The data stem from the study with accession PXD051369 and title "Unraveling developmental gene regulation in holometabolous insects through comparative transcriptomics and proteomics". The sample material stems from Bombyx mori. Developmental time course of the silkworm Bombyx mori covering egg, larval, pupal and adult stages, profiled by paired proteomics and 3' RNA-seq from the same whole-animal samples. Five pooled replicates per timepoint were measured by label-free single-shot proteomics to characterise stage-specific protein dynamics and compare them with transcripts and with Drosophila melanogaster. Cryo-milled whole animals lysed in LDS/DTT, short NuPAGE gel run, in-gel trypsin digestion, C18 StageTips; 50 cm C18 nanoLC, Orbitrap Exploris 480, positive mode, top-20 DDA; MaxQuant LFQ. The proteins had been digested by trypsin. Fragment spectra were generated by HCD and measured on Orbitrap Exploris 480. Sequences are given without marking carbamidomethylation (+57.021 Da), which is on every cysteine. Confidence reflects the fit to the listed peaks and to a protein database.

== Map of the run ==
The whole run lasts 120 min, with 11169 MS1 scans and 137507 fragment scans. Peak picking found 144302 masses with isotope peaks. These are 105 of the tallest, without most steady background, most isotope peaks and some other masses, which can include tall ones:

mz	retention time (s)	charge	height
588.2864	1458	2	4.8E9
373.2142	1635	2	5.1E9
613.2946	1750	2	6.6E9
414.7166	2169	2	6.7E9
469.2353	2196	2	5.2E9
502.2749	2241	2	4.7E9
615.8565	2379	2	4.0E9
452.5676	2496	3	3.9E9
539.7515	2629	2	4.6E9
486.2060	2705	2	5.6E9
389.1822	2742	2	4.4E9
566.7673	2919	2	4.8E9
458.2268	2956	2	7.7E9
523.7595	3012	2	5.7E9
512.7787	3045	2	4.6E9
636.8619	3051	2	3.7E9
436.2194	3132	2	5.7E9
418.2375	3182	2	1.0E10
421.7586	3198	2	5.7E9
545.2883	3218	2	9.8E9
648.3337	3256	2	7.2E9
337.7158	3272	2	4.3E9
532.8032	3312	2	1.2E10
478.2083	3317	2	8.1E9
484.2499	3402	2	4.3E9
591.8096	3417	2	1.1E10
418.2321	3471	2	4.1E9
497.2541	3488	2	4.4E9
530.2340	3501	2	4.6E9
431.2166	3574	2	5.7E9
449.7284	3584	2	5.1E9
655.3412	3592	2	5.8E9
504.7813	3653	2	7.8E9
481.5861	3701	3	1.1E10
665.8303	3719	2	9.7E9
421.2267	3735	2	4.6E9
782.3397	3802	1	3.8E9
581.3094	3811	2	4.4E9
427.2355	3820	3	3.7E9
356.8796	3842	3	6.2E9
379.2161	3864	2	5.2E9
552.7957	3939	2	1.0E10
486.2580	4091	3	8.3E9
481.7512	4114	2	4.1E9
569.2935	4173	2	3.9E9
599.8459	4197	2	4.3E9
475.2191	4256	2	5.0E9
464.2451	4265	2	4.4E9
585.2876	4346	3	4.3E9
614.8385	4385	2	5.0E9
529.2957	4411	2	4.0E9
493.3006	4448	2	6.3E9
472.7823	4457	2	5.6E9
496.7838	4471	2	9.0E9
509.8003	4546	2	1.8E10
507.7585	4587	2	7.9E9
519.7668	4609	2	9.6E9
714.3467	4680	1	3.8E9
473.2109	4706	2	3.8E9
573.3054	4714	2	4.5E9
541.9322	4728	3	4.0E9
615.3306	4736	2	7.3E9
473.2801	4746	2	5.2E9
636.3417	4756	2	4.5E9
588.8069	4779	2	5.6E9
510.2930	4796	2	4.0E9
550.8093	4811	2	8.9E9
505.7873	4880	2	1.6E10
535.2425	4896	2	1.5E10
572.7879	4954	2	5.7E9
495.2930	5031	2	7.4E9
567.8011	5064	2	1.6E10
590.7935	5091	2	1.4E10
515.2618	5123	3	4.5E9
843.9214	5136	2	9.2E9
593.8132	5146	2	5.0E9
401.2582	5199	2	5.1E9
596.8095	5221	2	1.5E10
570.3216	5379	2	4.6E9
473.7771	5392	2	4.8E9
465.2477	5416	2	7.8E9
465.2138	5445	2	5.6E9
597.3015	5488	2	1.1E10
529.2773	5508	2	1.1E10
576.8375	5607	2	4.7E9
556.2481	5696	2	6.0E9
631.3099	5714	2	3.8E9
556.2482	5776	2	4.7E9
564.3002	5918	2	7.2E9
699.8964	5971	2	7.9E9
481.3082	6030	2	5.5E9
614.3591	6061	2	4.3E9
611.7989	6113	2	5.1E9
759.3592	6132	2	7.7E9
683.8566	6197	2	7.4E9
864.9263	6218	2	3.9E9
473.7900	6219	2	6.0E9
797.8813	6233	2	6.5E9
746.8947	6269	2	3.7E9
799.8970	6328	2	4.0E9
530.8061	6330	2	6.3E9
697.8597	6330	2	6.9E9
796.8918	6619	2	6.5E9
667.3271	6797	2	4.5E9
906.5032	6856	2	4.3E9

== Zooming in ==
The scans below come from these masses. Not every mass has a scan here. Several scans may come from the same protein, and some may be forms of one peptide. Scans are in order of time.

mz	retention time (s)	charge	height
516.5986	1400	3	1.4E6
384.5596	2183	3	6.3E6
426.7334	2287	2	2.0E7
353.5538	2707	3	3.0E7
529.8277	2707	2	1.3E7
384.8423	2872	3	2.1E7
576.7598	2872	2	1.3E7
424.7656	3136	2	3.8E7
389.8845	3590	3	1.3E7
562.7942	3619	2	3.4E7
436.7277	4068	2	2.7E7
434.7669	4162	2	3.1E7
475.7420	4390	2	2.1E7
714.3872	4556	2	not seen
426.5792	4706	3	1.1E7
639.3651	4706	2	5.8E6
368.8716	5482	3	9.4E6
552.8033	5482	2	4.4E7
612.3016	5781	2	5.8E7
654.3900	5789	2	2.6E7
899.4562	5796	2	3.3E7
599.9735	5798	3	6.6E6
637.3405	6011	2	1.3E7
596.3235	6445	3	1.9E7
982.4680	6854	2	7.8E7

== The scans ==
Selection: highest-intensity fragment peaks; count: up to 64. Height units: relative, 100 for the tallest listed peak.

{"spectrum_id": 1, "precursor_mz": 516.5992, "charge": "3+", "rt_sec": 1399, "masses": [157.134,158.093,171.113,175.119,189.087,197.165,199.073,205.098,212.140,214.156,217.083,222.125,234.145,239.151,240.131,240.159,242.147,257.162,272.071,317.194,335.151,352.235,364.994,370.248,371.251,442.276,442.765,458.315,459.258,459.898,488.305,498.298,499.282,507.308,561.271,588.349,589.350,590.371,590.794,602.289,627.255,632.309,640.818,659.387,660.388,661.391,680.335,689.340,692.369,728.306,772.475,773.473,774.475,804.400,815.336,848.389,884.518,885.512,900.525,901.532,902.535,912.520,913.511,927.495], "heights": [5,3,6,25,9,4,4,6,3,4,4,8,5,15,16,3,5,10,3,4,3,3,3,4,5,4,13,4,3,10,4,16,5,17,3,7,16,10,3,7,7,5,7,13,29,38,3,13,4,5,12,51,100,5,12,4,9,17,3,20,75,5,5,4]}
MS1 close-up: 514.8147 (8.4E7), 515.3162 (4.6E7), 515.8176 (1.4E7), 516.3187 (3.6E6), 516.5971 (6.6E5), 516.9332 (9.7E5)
ID: GLPTHDHEGKELSK, probability 90%
From: Cysteine--tRNA ligase, cytoplasmic (A0A8R1WHT1)
Assigned peaks: y2 = 234.145 | y6 = 661.391 | y8 = 927.495 | y11(2+) = 640.818 | y12(2+) = 689.340 | y12(3+) = 459.898 | b2 = 171.113 | y11-NH3(2+) = 632.309 | y12-H2O(2+) = 680.335

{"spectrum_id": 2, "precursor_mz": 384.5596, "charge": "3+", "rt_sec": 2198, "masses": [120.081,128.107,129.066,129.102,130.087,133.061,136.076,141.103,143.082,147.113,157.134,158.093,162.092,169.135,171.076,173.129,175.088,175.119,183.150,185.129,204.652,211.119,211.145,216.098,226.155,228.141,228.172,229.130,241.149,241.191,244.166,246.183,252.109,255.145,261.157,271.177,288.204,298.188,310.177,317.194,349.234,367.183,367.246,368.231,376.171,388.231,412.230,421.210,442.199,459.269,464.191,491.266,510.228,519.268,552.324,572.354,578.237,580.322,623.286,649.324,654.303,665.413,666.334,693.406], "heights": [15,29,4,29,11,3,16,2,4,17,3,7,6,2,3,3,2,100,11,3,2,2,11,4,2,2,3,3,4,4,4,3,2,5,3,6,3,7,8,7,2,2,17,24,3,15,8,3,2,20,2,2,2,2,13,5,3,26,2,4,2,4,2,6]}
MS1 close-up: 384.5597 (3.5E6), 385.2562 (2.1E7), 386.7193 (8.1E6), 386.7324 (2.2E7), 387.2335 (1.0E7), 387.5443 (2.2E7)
ID: ARPSPALAAAAR, probability 99%
From: Cysteine--tRNA ligase, cytoplasmic (A0A8R1WHT1)
Assigned peaks: y1 = 175.119 | y3 = 317.194 | y4 = 388.231 | y5 = 459.269 | y6 = 572.354 | b4 = 412.230 | b5(2+) = 255.145 | b6 = 580.322 | b7 = 693.406 | y1-NH3 = 158.093 | y2-NH3 = 229.130 | b2-NH3 = 211.119 | a6 = 552.324 | a7 = 665.413

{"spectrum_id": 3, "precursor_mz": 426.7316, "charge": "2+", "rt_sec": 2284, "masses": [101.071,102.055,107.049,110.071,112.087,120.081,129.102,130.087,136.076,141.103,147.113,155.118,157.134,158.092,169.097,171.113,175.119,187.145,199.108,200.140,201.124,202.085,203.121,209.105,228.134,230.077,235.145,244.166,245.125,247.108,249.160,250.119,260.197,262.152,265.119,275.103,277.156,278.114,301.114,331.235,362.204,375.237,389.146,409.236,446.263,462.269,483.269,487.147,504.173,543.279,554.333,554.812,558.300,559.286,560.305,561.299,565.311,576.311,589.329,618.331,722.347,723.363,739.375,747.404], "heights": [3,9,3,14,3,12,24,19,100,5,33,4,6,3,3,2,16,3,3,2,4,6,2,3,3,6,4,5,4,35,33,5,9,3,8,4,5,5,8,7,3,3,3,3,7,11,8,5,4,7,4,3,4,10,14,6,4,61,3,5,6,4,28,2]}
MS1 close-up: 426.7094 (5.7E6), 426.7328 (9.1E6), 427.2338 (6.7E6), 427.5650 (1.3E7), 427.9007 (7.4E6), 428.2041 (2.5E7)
ID: LYNSLSR, probability 99%
From: Cysteine--tRNA ligase, cytoplasmic (A0A8R1WHT1)
Assigned peaks: y1 = 175.119 | y2 = 262.152 | y3 = 375.237 | y4 = 462.269 | y5 = 576.311 | y6 = 739.375 | b2 = 277.156 | y1-NH3 = 158.092 | y2-NH3 = 245.125 | y5-H2O = 558.300 | y5-NH3 = 559.286 | y6-NH3 = 722.347 | a2 = 249.160 | int. SL = 201.124 | int. NS = 202.085 | int. YN-CO = 250.119 | int. YN = 278.114 | R-NH3 immonium = 112.087 | Y immonium = 136.076

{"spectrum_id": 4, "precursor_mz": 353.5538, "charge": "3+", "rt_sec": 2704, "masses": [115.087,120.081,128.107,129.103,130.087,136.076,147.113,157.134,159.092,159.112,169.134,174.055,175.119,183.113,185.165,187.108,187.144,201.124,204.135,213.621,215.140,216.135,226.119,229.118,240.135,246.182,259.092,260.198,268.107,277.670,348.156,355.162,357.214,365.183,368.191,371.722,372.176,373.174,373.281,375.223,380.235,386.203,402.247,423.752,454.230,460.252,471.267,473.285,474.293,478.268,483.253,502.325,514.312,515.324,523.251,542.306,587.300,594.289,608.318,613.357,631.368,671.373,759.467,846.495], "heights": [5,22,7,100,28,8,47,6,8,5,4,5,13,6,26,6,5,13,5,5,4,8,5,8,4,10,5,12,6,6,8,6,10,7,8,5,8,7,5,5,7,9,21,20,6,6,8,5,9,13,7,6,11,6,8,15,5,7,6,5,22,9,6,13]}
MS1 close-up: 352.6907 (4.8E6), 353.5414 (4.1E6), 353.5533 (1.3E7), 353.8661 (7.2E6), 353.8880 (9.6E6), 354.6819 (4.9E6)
ID: LVSKEELLK, probability 99%
From: Cysteine--tRNA ligase, cytoplasmic (A0A8R1WHT1)
Assigned peaks: y1 = 147.113 | y2 = 260.198 | y3 = 373.281 | y3(2+) = 187.144 | y4 = 502.325 | y5 = 631.368 | y6 = 759.467 | y6(2+) = 380.235 | y7 = 846.495 | y7(2+) = 423.752 | y8(2+) = 473.285 | y1-H2O = 129.103 | y1-NH3 = 130.087 | y5-H2O = 613.357 | y6-NH3(2+) = 371.722 | a2 = 185.165 | int. EEL = 372.176

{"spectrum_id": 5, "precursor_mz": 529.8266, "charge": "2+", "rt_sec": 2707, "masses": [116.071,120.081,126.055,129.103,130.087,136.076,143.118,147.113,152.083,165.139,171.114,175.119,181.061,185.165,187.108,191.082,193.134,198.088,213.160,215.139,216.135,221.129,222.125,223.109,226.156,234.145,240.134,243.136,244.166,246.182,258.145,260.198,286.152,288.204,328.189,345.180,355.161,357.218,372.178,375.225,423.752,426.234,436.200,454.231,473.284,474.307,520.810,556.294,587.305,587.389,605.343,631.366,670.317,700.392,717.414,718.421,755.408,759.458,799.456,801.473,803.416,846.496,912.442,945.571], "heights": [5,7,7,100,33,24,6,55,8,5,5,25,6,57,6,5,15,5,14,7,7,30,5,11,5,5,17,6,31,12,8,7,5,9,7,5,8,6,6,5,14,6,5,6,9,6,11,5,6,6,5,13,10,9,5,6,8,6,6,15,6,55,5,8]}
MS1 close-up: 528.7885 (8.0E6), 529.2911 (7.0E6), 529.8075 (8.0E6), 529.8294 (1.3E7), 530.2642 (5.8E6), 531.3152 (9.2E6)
The same neutral mass as scan 4, in a different charge state and at about the same time. Shared peaks include that scan's y1, y2, y5, y6, y7, y7(2+) and y8(2+).
ID: LVSKEELLK, probability 99%
From: Cysteine--tRNA ligase, cytoplasmic (A0A8R1WHT1)
Assigned peaks: y1 = 147.113 | y2 = 260.198 | y5 = 631.366 | y6 = 759.458 | y7 = 846.496 | y7(2+) = 423.752 | y8 = 945.571 | y8(2+) = 473.284 | b2 = 213.160 | b7 = 799.456 | y1-H2O = 129.103 | y1-NH3 = 130.087 | a2 = 185.165 | int. SKE = 345.180 | int. EEL = 372.178

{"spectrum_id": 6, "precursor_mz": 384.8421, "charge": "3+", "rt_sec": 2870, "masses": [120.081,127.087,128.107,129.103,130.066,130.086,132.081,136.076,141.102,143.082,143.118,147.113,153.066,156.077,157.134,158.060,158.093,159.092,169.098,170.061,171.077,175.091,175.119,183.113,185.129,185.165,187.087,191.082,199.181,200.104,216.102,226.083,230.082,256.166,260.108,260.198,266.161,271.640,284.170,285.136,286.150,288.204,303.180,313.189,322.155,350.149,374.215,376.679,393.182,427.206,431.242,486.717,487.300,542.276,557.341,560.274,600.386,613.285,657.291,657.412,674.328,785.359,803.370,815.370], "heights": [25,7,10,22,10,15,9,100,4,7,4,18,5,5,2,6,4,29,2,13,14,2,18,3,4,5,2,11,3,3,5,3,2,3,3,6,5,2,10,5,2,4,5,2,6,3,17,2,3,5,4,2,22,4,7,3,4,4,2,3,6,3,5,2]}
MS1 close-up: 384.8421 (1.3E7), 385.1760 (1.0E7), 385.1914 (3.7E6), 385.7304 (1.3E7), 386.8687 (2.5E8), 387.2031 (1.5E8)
ID: YWENEFHK, probability 99%
From: Cysteine--tRNA ligase, cytoplasmic (A0A8R1WHT1)
Assigned peaks: y1 = 147.113 | y2 = 284.170 | y3 = 431.242 | y5 = 674.328 | y6 = 803.370 | b2 = 350.149 | y1-H2O = 129.103 | y1-NH3 = 130.086 | y2-H2O = 266.161 | y4-H2O = 542.276 | y4-H2O(2+) = 271.640 | y6-H2O = 785.359 | y6-H2O(2+) = 393.182 | y7-NH3(2+) = 486.717 | a2 = 322.155 | int. FH = 285.136 | F immonium = 120.081 | Y immonium = 136.076 | W immonium = 159.092

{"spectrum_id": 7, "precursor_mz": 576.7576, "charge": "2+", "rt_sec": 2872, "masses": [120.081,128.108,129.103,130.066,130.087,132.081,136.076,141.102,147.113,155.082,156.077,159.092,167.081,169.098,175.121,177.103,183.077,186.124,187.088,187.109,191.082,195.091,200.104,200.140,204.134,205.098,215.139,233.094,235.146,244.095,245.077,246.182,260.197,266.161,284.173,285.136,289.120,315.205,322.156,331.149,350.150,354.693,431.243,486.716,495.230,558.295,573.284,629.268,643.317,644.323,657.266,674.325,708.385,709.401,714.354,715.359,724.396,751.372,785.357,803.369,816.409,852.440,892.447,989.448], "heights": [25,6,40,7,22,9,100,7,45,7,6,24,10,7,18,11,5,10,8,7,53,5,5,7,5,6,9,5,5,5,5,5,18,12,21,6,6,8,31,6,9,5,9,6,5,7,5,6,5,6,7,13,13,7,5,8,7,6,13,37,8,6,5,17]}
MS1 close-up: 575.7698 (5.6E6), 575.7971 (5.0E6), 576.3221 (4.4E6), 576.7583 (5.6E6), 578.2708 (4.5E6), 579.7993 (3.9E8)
Same neutral mass as scan 6, in a different charge state and at about the same time. Recurring here: that scan's b2, y1, y2, y3, y5 and y6.
ID: YWENEFHK, probability 99%
From: Cysteine--tRNA ligase, cytoplasmic (A0A8R1WHT1)
Assigned peaks: y1 = 147.113 | y2 = 284.173 | y3 = 431.243 | y5 = 674.325 | y6 = 803.369 | y7 = 989.448 | y7(2+) = 495.230 | b2 = 350.150 | y1-H2O = 129.103 | y1-NH3 = 130.087 | y2-H2O = 266.161 | y6-H2O = 785.357 | y7-NH3(2+) = 486.716 | a2 = 322.156 | int. EN = 244.095 | int. FH = 285.136 | F immonium = 120.081 | Y immonium = 136.076 | W immonium = 159.092

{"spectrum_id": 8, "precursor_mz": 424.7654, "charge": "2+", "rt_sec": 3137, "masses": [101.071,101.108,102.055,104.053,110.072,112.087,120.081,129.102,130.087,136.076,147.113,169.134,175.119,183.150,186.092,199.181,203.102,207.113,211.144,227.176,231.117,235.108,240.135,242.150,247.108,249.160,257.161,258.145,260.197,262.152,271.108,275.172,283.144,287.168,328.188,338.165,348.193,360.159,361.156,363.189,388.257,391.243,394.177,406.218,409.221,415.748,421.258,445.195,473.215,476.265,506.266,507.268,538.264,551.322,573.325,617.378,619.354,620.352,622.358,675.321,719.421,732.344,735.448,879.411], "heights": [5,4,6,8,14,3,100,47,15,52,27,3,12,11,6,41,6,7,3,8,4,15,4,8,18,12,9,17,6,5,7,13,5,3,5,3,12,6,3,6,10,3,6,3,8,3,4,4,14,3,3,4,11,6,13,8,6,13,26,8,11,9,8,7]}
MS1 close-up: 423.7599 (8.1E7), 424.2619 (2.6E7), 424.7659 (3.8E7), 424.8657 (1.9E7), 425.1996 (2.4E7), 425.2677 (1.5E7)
ID: IIAYIQK, probability 99%
From: Cysteine--tRNA ligase, cytoplasmic (A0A8R1WHT1)
Assigned peaks: y1 = 147.113 | y2 = 275.172 | y3 = 388.257 | y4 = 551.322 | y5 = 622.358 | y6 = 735.448 | b2 = 227.176 | y1-H2O = 129.102 | y1-NH3 = 130.087 | y2-H2O = 257.161 | y2-NH3 = 258.145 | a2 = 199.181 | int. IAY = 348.193 | Q immonium = 101.071 | K immonium = 101.108 | Y immonium = 136.076

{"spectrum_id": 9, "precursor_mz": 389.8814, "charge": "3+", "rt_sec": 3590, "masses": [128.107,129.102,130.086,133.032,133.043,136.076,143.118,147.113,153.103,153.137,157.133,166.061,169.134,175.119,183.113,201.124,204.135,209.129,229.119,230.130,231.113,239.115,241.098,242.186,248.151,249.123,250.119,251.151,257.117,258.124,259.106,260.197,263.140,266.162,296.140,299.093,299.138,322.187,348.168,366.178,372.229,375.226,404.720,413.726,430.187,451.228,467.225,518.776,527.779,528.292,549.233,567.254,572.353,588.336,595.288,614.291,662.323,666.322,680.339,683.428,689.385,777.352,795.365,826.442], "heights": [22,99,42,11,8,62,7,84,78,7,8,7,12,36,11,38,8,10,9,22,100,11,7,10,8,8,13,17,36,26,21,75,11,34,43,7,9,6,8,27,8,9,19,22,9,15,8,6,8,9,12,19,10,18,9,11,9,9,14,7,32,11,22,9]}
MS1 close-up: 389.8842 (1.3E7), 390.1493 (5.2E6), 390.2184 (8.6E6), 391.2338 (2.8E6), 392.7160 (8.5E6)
ID: LDIHTGGVDLK, probability 90%
From: Cysteine--tRNA ligase, cytoplasmic (A0A8R1WHT1)
Assigned peaks: y1 = 147.113 | y2 = 260.197 | y3 = 375.226 | y5(2+) = 266.162 | y6 = 588.336 | y7 = 689.385 | y8 = 826.442 | y8(2+) = 413.726 | y10(2+) = 527.779 | b2 = 229.119 | y1-H2O = 129.102 | y1-NH3 = 130.086 | y2-H2O = 242.186 | y8-H2O(2+) = 404.720 | y10-H2O(2+) = 518.776 | a2 = 201.124 | int. DIH = 366.178 | int. DIHT = 467.225

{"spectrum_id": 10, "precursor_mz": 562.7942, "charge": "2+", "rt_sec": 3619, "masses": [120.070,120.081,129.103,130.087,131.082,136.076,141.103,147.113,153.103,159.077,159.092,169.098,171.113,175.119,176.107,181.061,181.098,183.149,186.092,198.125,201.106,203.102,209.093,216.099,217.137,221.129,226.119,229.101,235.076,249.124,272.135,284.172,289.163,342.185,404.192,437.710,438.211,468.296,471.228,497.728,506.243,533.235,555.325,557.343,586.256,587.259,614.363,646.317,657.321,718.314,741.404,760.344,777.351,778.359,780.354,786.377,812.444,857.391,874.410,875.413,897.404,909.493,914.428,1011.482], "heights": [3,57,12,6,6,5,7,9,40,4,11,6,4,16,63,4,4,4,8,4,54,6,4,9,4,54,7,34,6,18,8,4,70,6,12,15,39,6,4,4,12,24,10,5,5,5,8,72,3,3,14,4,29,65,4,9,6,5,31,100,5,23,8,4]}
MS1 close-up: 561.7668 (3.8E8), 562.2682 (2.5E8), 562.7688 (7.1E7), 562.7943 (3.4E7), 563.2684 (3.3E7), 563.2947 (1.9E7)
ID: SQPAWSPPVR, probability 80%; alternatively other, probability 20%
From: Cysteine--tRNA ligase, cytoplasmic (A0A8R1WHT1), if the peptide is right
Assigned peaks: y1 = 175.119 | y4 = 468.296 | y5 = 555.325 | y6 = 741.404 | y7 = 812.444 | y8 = 909.493 | b2 = 216.099 | W immonium = 159.092

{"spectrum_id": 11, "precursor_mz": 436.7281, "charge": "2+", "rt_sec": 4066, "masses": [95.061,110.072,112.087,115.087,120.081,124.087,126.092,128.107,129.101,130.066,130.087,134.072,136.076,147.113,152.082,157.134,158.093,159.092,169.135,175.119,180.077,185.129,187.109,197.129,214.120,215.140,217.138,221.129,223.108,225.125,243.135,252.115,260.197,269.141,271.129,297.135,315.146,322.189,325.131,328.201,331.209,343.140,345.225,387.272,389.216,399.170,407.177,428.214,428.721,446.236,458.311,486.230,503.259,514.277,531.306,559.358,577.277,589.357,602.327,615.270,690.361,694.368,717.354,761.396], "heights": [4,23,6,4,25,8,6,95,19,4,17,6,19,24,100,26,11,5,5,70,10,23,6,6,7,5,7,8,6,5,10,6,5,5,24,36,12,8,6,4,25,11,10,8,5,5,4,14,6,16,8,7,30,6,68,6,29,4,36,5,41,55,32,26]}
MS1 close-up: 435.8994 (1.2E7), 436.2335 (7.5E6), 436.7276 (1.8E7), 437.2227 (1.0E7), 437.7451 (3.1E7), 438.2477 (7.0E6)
ID: unknown

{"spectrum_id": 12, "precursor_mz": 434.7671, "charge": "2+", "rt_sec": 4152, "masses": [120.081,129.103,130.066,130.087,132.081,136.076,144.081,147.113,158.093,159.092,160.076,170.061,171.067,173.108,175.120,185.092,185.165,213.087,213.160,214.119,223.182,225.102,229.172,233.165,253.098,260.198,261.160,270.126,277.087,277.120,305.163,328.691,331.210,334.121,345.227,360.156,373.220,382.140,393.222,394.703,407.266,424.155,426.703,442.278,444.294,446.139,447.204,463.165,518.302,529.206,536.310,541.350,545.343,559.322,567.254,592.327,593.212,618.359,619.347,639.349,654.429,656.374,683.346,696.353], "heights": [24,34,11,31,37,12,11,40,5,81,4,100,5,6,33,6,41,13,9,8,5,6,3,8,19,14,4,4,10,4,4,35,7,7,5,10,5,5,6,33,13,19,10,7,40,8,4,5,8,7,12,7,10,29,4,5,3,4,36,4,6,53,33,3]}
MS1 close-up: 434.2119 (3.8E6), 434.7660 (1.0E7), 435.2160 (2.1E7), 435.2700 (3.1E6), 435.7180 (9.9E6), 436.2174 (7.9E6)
ID: VLPDLGVR, probability 95%
From: Cysteine--tRNA ligase, cytoplasmic (A0A8R1WHT1)
Assigned peaks: y1 = 175.120 | y3 = 331.210 | y4 = 444.294 | y5 = 559.322 | y6 = 656.374 | y6(2+) = 328.691 | b2 = 213.160 | y1-NH3 = 158.093 | y6-NH3 = 639.349 | a2 = 185.165

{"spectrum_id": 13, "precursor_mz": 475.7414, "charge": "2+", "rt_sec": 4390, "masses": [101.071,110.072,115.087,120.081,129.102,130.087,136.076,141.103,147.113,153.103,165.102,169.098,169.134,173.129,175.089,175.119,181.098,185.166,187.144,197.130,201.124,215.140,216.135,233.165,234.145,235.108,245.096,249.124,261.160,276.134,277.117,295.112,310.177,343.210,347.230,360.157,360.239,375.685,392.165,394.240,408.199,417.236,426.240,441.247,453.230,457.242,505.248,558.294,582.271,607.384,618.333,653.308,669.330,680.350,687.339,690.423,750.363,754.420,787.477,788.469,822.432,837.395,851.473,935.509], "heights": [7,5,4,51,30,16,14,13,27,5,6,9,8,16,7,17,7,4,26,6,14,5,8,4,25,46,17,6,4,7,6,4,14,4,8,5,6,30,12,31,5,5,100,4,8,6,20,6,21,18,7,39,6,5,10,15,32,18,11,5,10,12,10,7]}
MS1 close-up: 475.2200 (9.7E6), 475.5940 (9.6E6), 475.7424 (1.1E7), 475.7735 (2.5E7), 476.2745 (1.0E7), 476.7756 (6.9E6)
ID: ISPAEMFR, probability 99%
From: Cysteine--tRNA ligase, cytoplasmic (A0A8R1WHT1)
Assigned peaks: y1 = 175.119 | y3 = 453.230 | y4 = 582.271 | y5 = 653.308 | y6 = 750.363 | y6(2+) = 375.685 | y7 = 837.395 | b2 = 201.124 | a2 = 173.129 | F immonium = 120.081
Probably co-isolated: VPM[Oxidation]FIISK [z=2] - y1 = 147.113 | b2 = 197.130 | y2 = 234.145 | y3 = 347.230 | y5 = 607.384 | y6 = 754.420 | y7 = 851.473

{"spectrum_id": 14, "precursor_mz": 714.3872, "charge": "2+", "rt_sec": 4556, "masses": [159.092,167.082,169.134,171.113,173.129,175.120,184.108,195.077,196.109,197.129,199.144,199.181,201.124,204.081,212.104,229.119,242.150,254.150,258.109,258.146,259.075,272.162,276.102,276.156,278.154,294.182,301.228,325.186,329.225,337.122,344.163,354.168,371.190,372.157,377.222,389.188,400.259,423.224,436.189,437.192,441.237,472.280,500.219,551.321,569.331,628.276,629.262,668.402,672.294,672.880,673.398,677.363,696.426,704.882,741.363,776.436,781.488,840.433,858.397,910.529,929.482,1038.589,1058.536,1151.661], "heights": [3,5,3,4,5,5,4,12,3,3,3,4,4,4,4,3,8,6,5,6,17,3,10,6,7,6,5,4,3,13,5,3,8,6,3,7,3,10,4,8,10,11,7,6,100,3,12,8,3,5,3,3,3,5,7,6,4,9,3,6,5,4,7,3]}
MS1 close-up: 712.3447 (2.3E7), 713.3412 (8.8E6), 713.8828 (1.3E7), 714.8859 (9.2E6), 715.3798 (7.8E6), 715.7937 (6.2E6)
ID: unidentified

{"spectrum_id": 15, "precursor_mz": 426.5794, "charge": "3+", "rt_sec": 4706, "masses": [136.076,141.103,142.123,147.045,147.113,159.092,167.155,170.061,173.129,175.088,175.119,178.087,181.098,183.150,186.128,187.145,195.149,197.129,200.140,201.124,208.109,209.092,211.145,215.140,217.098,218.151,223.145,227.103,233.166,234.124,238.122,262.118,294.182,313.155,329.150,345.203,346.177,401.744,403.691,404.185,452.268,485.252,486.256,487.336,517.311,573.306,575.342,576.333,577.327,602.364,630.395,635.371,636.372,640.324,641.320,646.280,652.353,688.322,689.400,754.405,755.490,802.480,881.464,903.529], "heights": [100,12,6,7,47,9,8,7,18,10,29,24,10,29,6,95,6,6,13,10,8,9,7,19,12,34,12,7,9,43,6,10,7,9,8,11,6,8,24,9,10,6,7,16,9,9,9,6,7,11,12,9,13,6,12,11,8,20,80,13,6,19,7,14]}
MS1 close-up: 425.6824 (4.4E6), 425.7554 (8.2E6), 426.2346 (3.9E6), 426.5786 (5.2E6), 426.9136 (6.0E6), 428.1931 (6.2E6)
ID: NFITISDALKR, probability 99%
From: Cysteine--tRNA ligase, cytoplasmic (A0A8R1WHT1)
Assigned peaks: y1 = 175.119 | y4 = 487.336 | y5 = 602.364 | y6 = 689.400 | y6(2+) = 345.203 | y7 = 802.480 | y7(2+) = 401.744 | y8 = 903.529 | y8(2+) = 452.268 | b2 = 262.118 | y3-NH3(2+) = 200.140 | a2 = 234.124

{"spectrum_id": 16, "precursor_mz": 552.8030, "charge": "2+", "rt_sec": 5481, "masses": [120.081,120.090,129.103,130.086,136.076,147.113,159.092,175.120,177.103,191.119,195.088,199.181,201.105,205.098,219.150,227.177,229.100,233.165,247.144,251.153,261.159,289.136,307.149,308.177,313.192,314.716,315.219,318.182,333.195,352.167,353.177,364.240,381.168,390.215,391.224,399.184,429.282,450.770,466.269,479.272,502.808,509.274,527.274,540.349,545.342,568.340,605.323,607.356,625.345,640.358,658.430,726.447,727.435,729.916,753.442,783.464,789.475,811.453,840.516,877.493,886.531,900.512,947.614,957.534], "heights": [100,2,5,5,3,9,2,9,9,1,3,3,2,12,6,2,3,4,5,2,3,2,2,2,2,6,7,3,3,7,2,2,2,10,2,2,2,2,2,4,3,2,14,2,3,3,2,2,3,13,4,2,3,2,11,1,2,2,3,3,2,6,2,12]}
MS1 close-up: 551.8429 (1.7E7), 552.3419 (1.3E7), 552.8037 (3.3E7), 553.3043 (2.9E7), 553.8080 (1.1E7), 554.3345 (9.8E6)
ID: FGFLLHGWK, probability 99%
From: Cysteine--tRNA ligase, cytoplasmic (A0A8R1WHT1)
Assigned peaks: y1 = 147.113 | y2 = 333.195 | y3 = 390.215 | y4 = 527.274 | y5 = 640.358 | y6 = 753.442 | y7 = 900.512 | y8 = 957.534 | y8(2+) = 479.272 | b2 = 205.098 | b3 = 352.167 | y1-H2O = 129.103 | y1-NH3 = 130.086 | a2 = 177.103 | int. HG = 195.088 | int. LL-CO = 199.181 | int. LL = 227.177 | int. FL-CO = 233.165 | int. LH = 251.153 | int. FL = 261.159 | int. GFL = 318.182 | int. HGW = 381.168 | F immonium = 120.081 | W immonium = 159.092

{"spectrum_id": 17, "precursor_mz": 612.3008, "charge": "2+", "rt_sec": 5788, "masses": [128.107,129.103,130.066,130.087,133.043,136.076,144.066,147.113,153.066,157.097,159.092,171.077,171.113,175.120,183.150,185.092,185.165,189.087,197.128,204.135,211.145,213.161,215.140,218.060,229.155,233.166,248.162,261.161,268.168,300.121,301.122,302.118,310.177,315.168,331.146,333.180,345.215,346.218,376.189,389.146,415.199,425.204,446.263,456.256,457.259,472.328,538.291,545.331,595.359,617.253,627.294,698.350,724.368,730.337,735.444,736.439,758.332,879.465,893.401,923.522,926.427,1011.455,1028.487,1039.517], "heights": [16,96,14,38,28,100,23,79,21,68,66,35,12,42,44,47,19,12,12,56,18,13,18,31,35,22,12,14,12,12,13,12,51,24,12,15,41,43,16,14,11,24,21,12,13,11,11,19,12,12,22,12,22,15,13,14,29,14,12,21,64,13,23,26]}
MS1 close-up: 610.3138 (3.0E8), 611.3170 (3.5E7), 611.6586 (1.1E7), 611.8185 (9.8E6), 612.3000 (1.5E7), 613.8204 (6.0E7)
ID: SPISDWLDYK, probability 99%
From: Cysteine--tRNA ligase, cytoplasmic (A0A8R1WHT1)
Assigned peaks: y1 = 147.113 | y2 = 310.177 | y3 = 425.204 | y4 = 538.291 | y5 = 724.368 | y7 = 926.427 | y8 = 1039.517 | b2 = 185.092 | y1-H2O = 129.103 | y1-NH3 = 130.087 | a2 = 157.097 | int. SDW = 389.146 | int. DWL = 415.199 | Y immonium = 136.076 | W immonium = 159.092

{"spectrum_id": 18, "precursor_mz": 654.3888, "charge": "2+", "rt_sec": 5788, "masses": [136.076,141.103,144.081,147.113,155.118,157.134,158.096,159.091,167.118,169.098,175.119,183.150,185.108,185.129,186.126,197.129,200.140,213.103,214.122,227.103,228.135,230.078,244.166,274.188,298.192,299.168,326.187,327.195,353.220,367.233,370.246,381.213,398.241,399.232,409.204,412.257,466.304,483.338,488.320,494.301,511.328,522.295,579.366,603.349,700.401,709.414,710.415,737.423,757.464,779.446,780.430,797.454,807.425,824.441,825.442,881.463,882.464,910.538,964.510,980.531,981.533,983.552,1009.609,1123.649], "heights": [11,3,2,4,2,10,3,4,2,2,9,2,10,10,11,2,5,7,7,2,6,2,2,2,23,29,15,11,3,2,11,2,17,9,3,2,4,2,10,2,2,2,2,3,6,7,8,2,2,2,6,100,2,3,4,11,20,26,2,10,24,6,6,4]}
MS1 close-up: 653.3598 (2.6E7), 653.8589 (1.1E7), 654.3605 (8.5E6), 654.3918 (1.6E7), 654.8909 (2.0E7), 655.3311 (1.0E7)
ID: ALNVLPPDVLTR, probability 99%
From: Cysteine--tRNA ligase, cytoplasmic (A0A8R1WHT1)
Assigned peaks: y1 = 175.119 | y4 = 488.320 | y5 = 603.349 | y6 = 700.401 | y7 = 797.454 | y7(2+) = 399.232 | y8 = 910.538 | y9 = 1009.609 | y10 = 1123.649 | b2 = 185.129 | b4 = 398.241 | b5 = 511.328 | y7-H2O = 779.446 | y7-NH3 = 780.430 | b2-H2O = 167.118 | b4-NH3 = 381.213 | b5-NH3 = 494.301 | a2 = 157.134 | a4 = 370.246 | int. LN-CO = 200.140 | int. LN = 228.135 | int. PPDVL = 522.295

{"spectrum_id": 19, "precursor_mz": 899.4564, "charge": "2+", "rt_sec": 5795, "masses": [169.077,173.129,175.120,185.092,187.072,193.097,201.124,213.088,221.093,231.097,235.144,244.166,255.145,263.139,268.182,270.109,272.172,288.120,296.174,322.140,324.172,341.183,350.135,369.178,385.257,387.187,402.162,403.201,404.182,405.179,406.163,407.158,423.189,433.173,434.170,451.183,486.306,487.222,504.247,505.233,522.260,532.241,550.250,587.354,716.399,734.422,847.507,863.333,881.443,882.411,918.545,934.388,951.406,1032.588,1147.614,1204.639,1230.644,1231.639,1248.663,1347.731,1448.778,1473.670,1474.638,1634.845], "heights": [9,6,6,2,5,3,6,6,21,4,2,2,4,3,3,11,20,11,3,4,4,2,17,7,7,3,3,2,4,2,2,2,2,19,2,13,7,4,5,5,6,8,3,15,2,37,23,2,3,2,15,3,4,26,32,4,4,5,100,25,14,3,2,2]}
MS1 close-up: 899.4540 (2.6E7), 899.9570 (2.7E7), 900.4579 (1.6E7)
ID: YGETVTDNAIFTTLPR, probability 99%
From: Cysteine--tRNA ligase, cytoplasmic (A0A8R1WHT1)
Assigned peaks: y1 = 175.120 | y2 = 272.172 | y3 = 385.257 | y4 = 486.306 | y5 = 587.354 | y6 = 734.422 | y7 = 847.507 | y8 = 918.545 | y9 = 1032.588 | y10 = 1147.614 | y11 = 1248.663 | y12 = 1347.731 | y13 = 1448.778 | y15 = 1634.845 | b2 = 221.093 | b3 = 350.135 | b4 = 451.183 | b5 = 550.250 | b9 = 951.406 | y2-NH3 = 255.145 | y11-H2O = 1230.644 | y11-NH3 = 1231.639 | b4-H2O = 433.173 | b5-H2O = 532.241 | b9-NH3 = 934.388 | a2 = 193.097 | a3 = 322.140 | a4 = 423.189 | a5 = 522.260 | int. TV-CO = 173.129 | int. GE = 187.072 | int. TV = 201.124 | int. ET-H2O = 213.088 | int. ET = 231.097 | int. GET-H2O = 270.109 | int. GET = 288.120 | int. GETV = 387.187 | int. TDNA = 402.162

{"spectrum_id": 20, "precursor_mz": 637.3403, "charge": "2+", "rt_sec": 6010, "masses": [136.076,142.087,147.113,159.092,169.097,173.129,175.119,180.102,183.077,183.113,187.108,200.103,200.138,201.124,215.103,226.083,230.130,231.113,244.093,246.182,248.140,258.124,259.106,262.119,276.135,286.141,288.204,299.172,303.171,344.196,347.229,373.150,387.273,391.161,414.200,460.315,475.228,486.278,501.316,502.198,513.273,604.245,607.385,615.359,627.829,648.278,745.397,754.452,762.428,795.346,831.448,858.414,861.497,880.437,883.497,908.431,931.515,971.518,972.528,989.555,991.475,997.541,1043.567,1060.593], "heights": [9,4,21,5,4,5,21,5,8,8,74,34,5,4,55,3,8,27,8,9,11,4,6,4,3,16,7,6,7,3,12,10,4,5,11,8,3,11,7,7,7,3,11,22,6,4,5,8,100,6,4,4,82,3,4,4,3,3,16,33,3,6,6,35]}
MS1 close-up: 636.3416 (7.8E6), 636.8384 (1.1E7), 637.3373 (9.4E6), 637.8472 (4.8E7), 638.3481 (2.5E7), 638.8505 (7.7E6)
ID: QFNEFFLTVK isolated at M+1, probability 99%
From: Cysteine--tRNA ligase, cytoplasmic (A0A8R1WHT1)
Assigned peaks: y1 = 147.113 | y2 = 246.182 | y3 = 347.229 | y4 = 460.315 | y5 = 607.385 | y6 = 754.452 | y7 = 883.497 | y8 = 997.541 | b2 = 276.135 | b2-H2O = 258.124 | b2-NH3 = 259.106 | b3-NH3 = 373.150 | b4-NH3 = 502.198 | b5-H2O = 648.278 | b6-H2O = 795.346 | b7-H2O = 908.431 | a2 = 248.140 | p-H2O(2+) = 627.829

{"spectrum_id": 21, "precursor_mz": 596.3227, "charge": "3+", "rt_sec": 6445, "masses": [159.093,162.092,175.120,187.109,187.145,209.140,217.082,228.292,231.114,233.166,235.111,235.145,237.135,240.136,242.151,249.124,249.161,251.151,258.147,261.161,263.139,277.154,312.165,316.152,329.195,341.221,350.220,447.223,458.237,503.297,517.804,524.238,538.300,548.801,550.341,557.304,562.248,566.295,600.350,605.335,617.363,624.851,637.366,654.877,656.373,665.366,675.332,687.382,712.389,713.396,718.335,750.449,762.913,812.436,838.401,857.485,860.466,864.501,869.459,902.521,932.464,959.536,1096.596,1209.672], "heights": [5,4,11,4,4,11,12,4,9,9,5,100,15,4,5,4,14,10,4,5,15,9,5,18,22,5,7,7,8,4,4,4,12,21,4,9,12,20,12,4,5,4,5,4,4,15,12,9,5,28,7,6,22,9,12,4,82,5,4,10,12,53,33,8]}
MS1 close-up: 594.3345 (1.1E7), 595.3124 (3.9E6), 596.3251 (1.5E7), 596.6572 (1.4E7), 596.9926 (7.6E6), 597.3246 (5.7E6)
ID: YVTDVLHVFGVVEGPR, probability 99%
From: Cysteine--tRNA ligase, cytoplasmic (A0A8R1WHT1)
Assigned peaks: y1 = 175.120 | y3 = 329.195 | y4 = 458.237 | y5 = 557.304 | y6 = 656.373 | y7 = 713.396 | y8 = 860.466 | y9 = 959.536 | y10 = 1096.596 | y10(2+) = 548.801 | y11 = 1209.672 | y11(2+) = 605.335 | y12(2+) = 654.877 | y13(2+) = 712.389 | y14(2+) = 762.913 | b2 = 263.139 | b10(2+) = 566.295 | b12(2+) = 665.366 | y3-NH3 = 312.165 | a2 = 235.145 | int. HV-CO = 209.140 | int. TD = 217.082 | int. HV = 237.135 | int. LH = 251.151 | int. VTD = 316.152 | int. VLH = 350.220
Probably co-isolated: IYLQVIPTGISPTLNR [z=3] - b2 = 277.154 | y4 = 503.297 | y5 = 600.350 | b5 = 617.363 | y6 = 687.382 | y8 = 857.485

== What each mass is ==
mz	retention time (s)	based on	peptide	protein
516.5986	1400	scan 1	GLPTHDHEGKELSK	Cysteine--tRNA ligase, cytoplasmic (A0A8R1WHT1)
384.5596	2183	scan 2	ARPSPALAAAAR	Cysteine--tRNA ligase, cytoplasmic (A0A8R1WHT1)
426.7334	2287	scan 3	LYNSLSR	Cysteine--tRNA ligase, cytoplasmic (A0A8R1WHT1)
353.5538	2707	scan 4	LVSKEELLK	Cysteine--tRNA ligase, cytoplasmic (A0A8R1WHT1)
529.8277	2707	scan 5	LVSKEELLK	Cysteine--tRNA ligase, cytoplasmic (A0A8R1WHT1)
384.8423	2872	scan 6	YWENEFHK	Cysteine--tRNA ligase, cytoplasmic (A0A8R1WHT1)
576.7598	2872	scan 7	YWENEFHK	Cysteine--tRNA ligase, cytoplasmic (A0A8R1WHT1)
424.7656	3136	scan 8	IIAYIQK	Cysteine--tRNA ligase, cytoplasmic (A0A8R1WHT1)
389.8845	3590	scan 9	LDIHTGGVDLK	Cysteine--tRNA ligase, cytoplasmic (A0A8R1WHT1)
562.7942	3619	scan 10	SQPAWSPPVR (uncertain)	Cysteine--tRNA ligase, cytoplasmic (A0A8R1WHT1), if the peptide is right
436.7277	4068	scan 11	no label	-
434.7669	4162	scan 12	VLPDLGVR	Cysteine--tRNA ligase, cytoplasmic (A0A8R1WHT1)
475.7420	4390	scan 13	ISPAEMFR	Cysteine--tRNA ligase, cytoplasmic (A0A8R1WHT1)
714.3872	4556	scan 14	no label	-
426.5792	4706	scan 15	NFITISDALKR	Cysteine--tRNA ligase, cytoplasmic (A0A8R1WHT1)
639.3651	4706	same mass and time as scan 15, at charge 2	NFITISDALKR	Cysteine--tRNA ligase, cytoplasmic (A0A8R1WHT1)
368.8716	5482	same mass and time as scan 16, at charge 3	FGFLLHGWK	Cysteine--tRNA ligase, cytoplasmic (A0A8R1WHT1)
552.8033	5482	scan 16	FGFLLHGWK	Cysteine--tRNA ligase, cytoplasmic (A0A8R1WHT1)
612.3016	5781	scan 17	SPISDWLDYK	Cysteine--tRNA ligase, cytoplasmic (A0A8R1WHT1)
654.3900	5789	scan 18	ALNVLPPDVLTR	Cysteine--tRNA ligase, cytoplasmic (A0A8R1WHT1)
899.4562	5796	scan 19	YGETVTDNAIFTTLPR	Cysteine--tRNA ligase, cytoplasmic (A0A8R1WHT1)
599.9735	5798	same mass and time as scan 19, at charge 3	YGETVTDNAIFTTLPR	Cysteine--tRNA ligase, cytoplasmic (A0A8R1WHT1)
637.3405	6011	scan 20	QFNEFFLTVK isolated at M+1	Cysteine--tRNA ligase, cytoplasmic (A0A8R1WHT1)
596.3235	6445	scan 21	YVTDVLHVFGVVEGPR	Cysteine--tRNA ligase, cytoplasmic (A0A8R1WHT1)
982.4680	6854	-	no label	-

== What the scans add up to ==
- Scans 1, 2, 3, 4, 5, 6, 7, 8, 9, 12, 13, 15, 16, 17, 18, 19, 20 and 21: 16 peptides of Cysteine--tRNA ligase, cytoplasmic (A0A8R1WHT1). These scans cover residues 23-29, 183-216, 220-231, 239-245, 348-358, 401-411, 419-427, 446-455, 521-548, 604-611, 623-631, 663-670 and 683-696 of its 723 residues. Scan 10 may belong here too.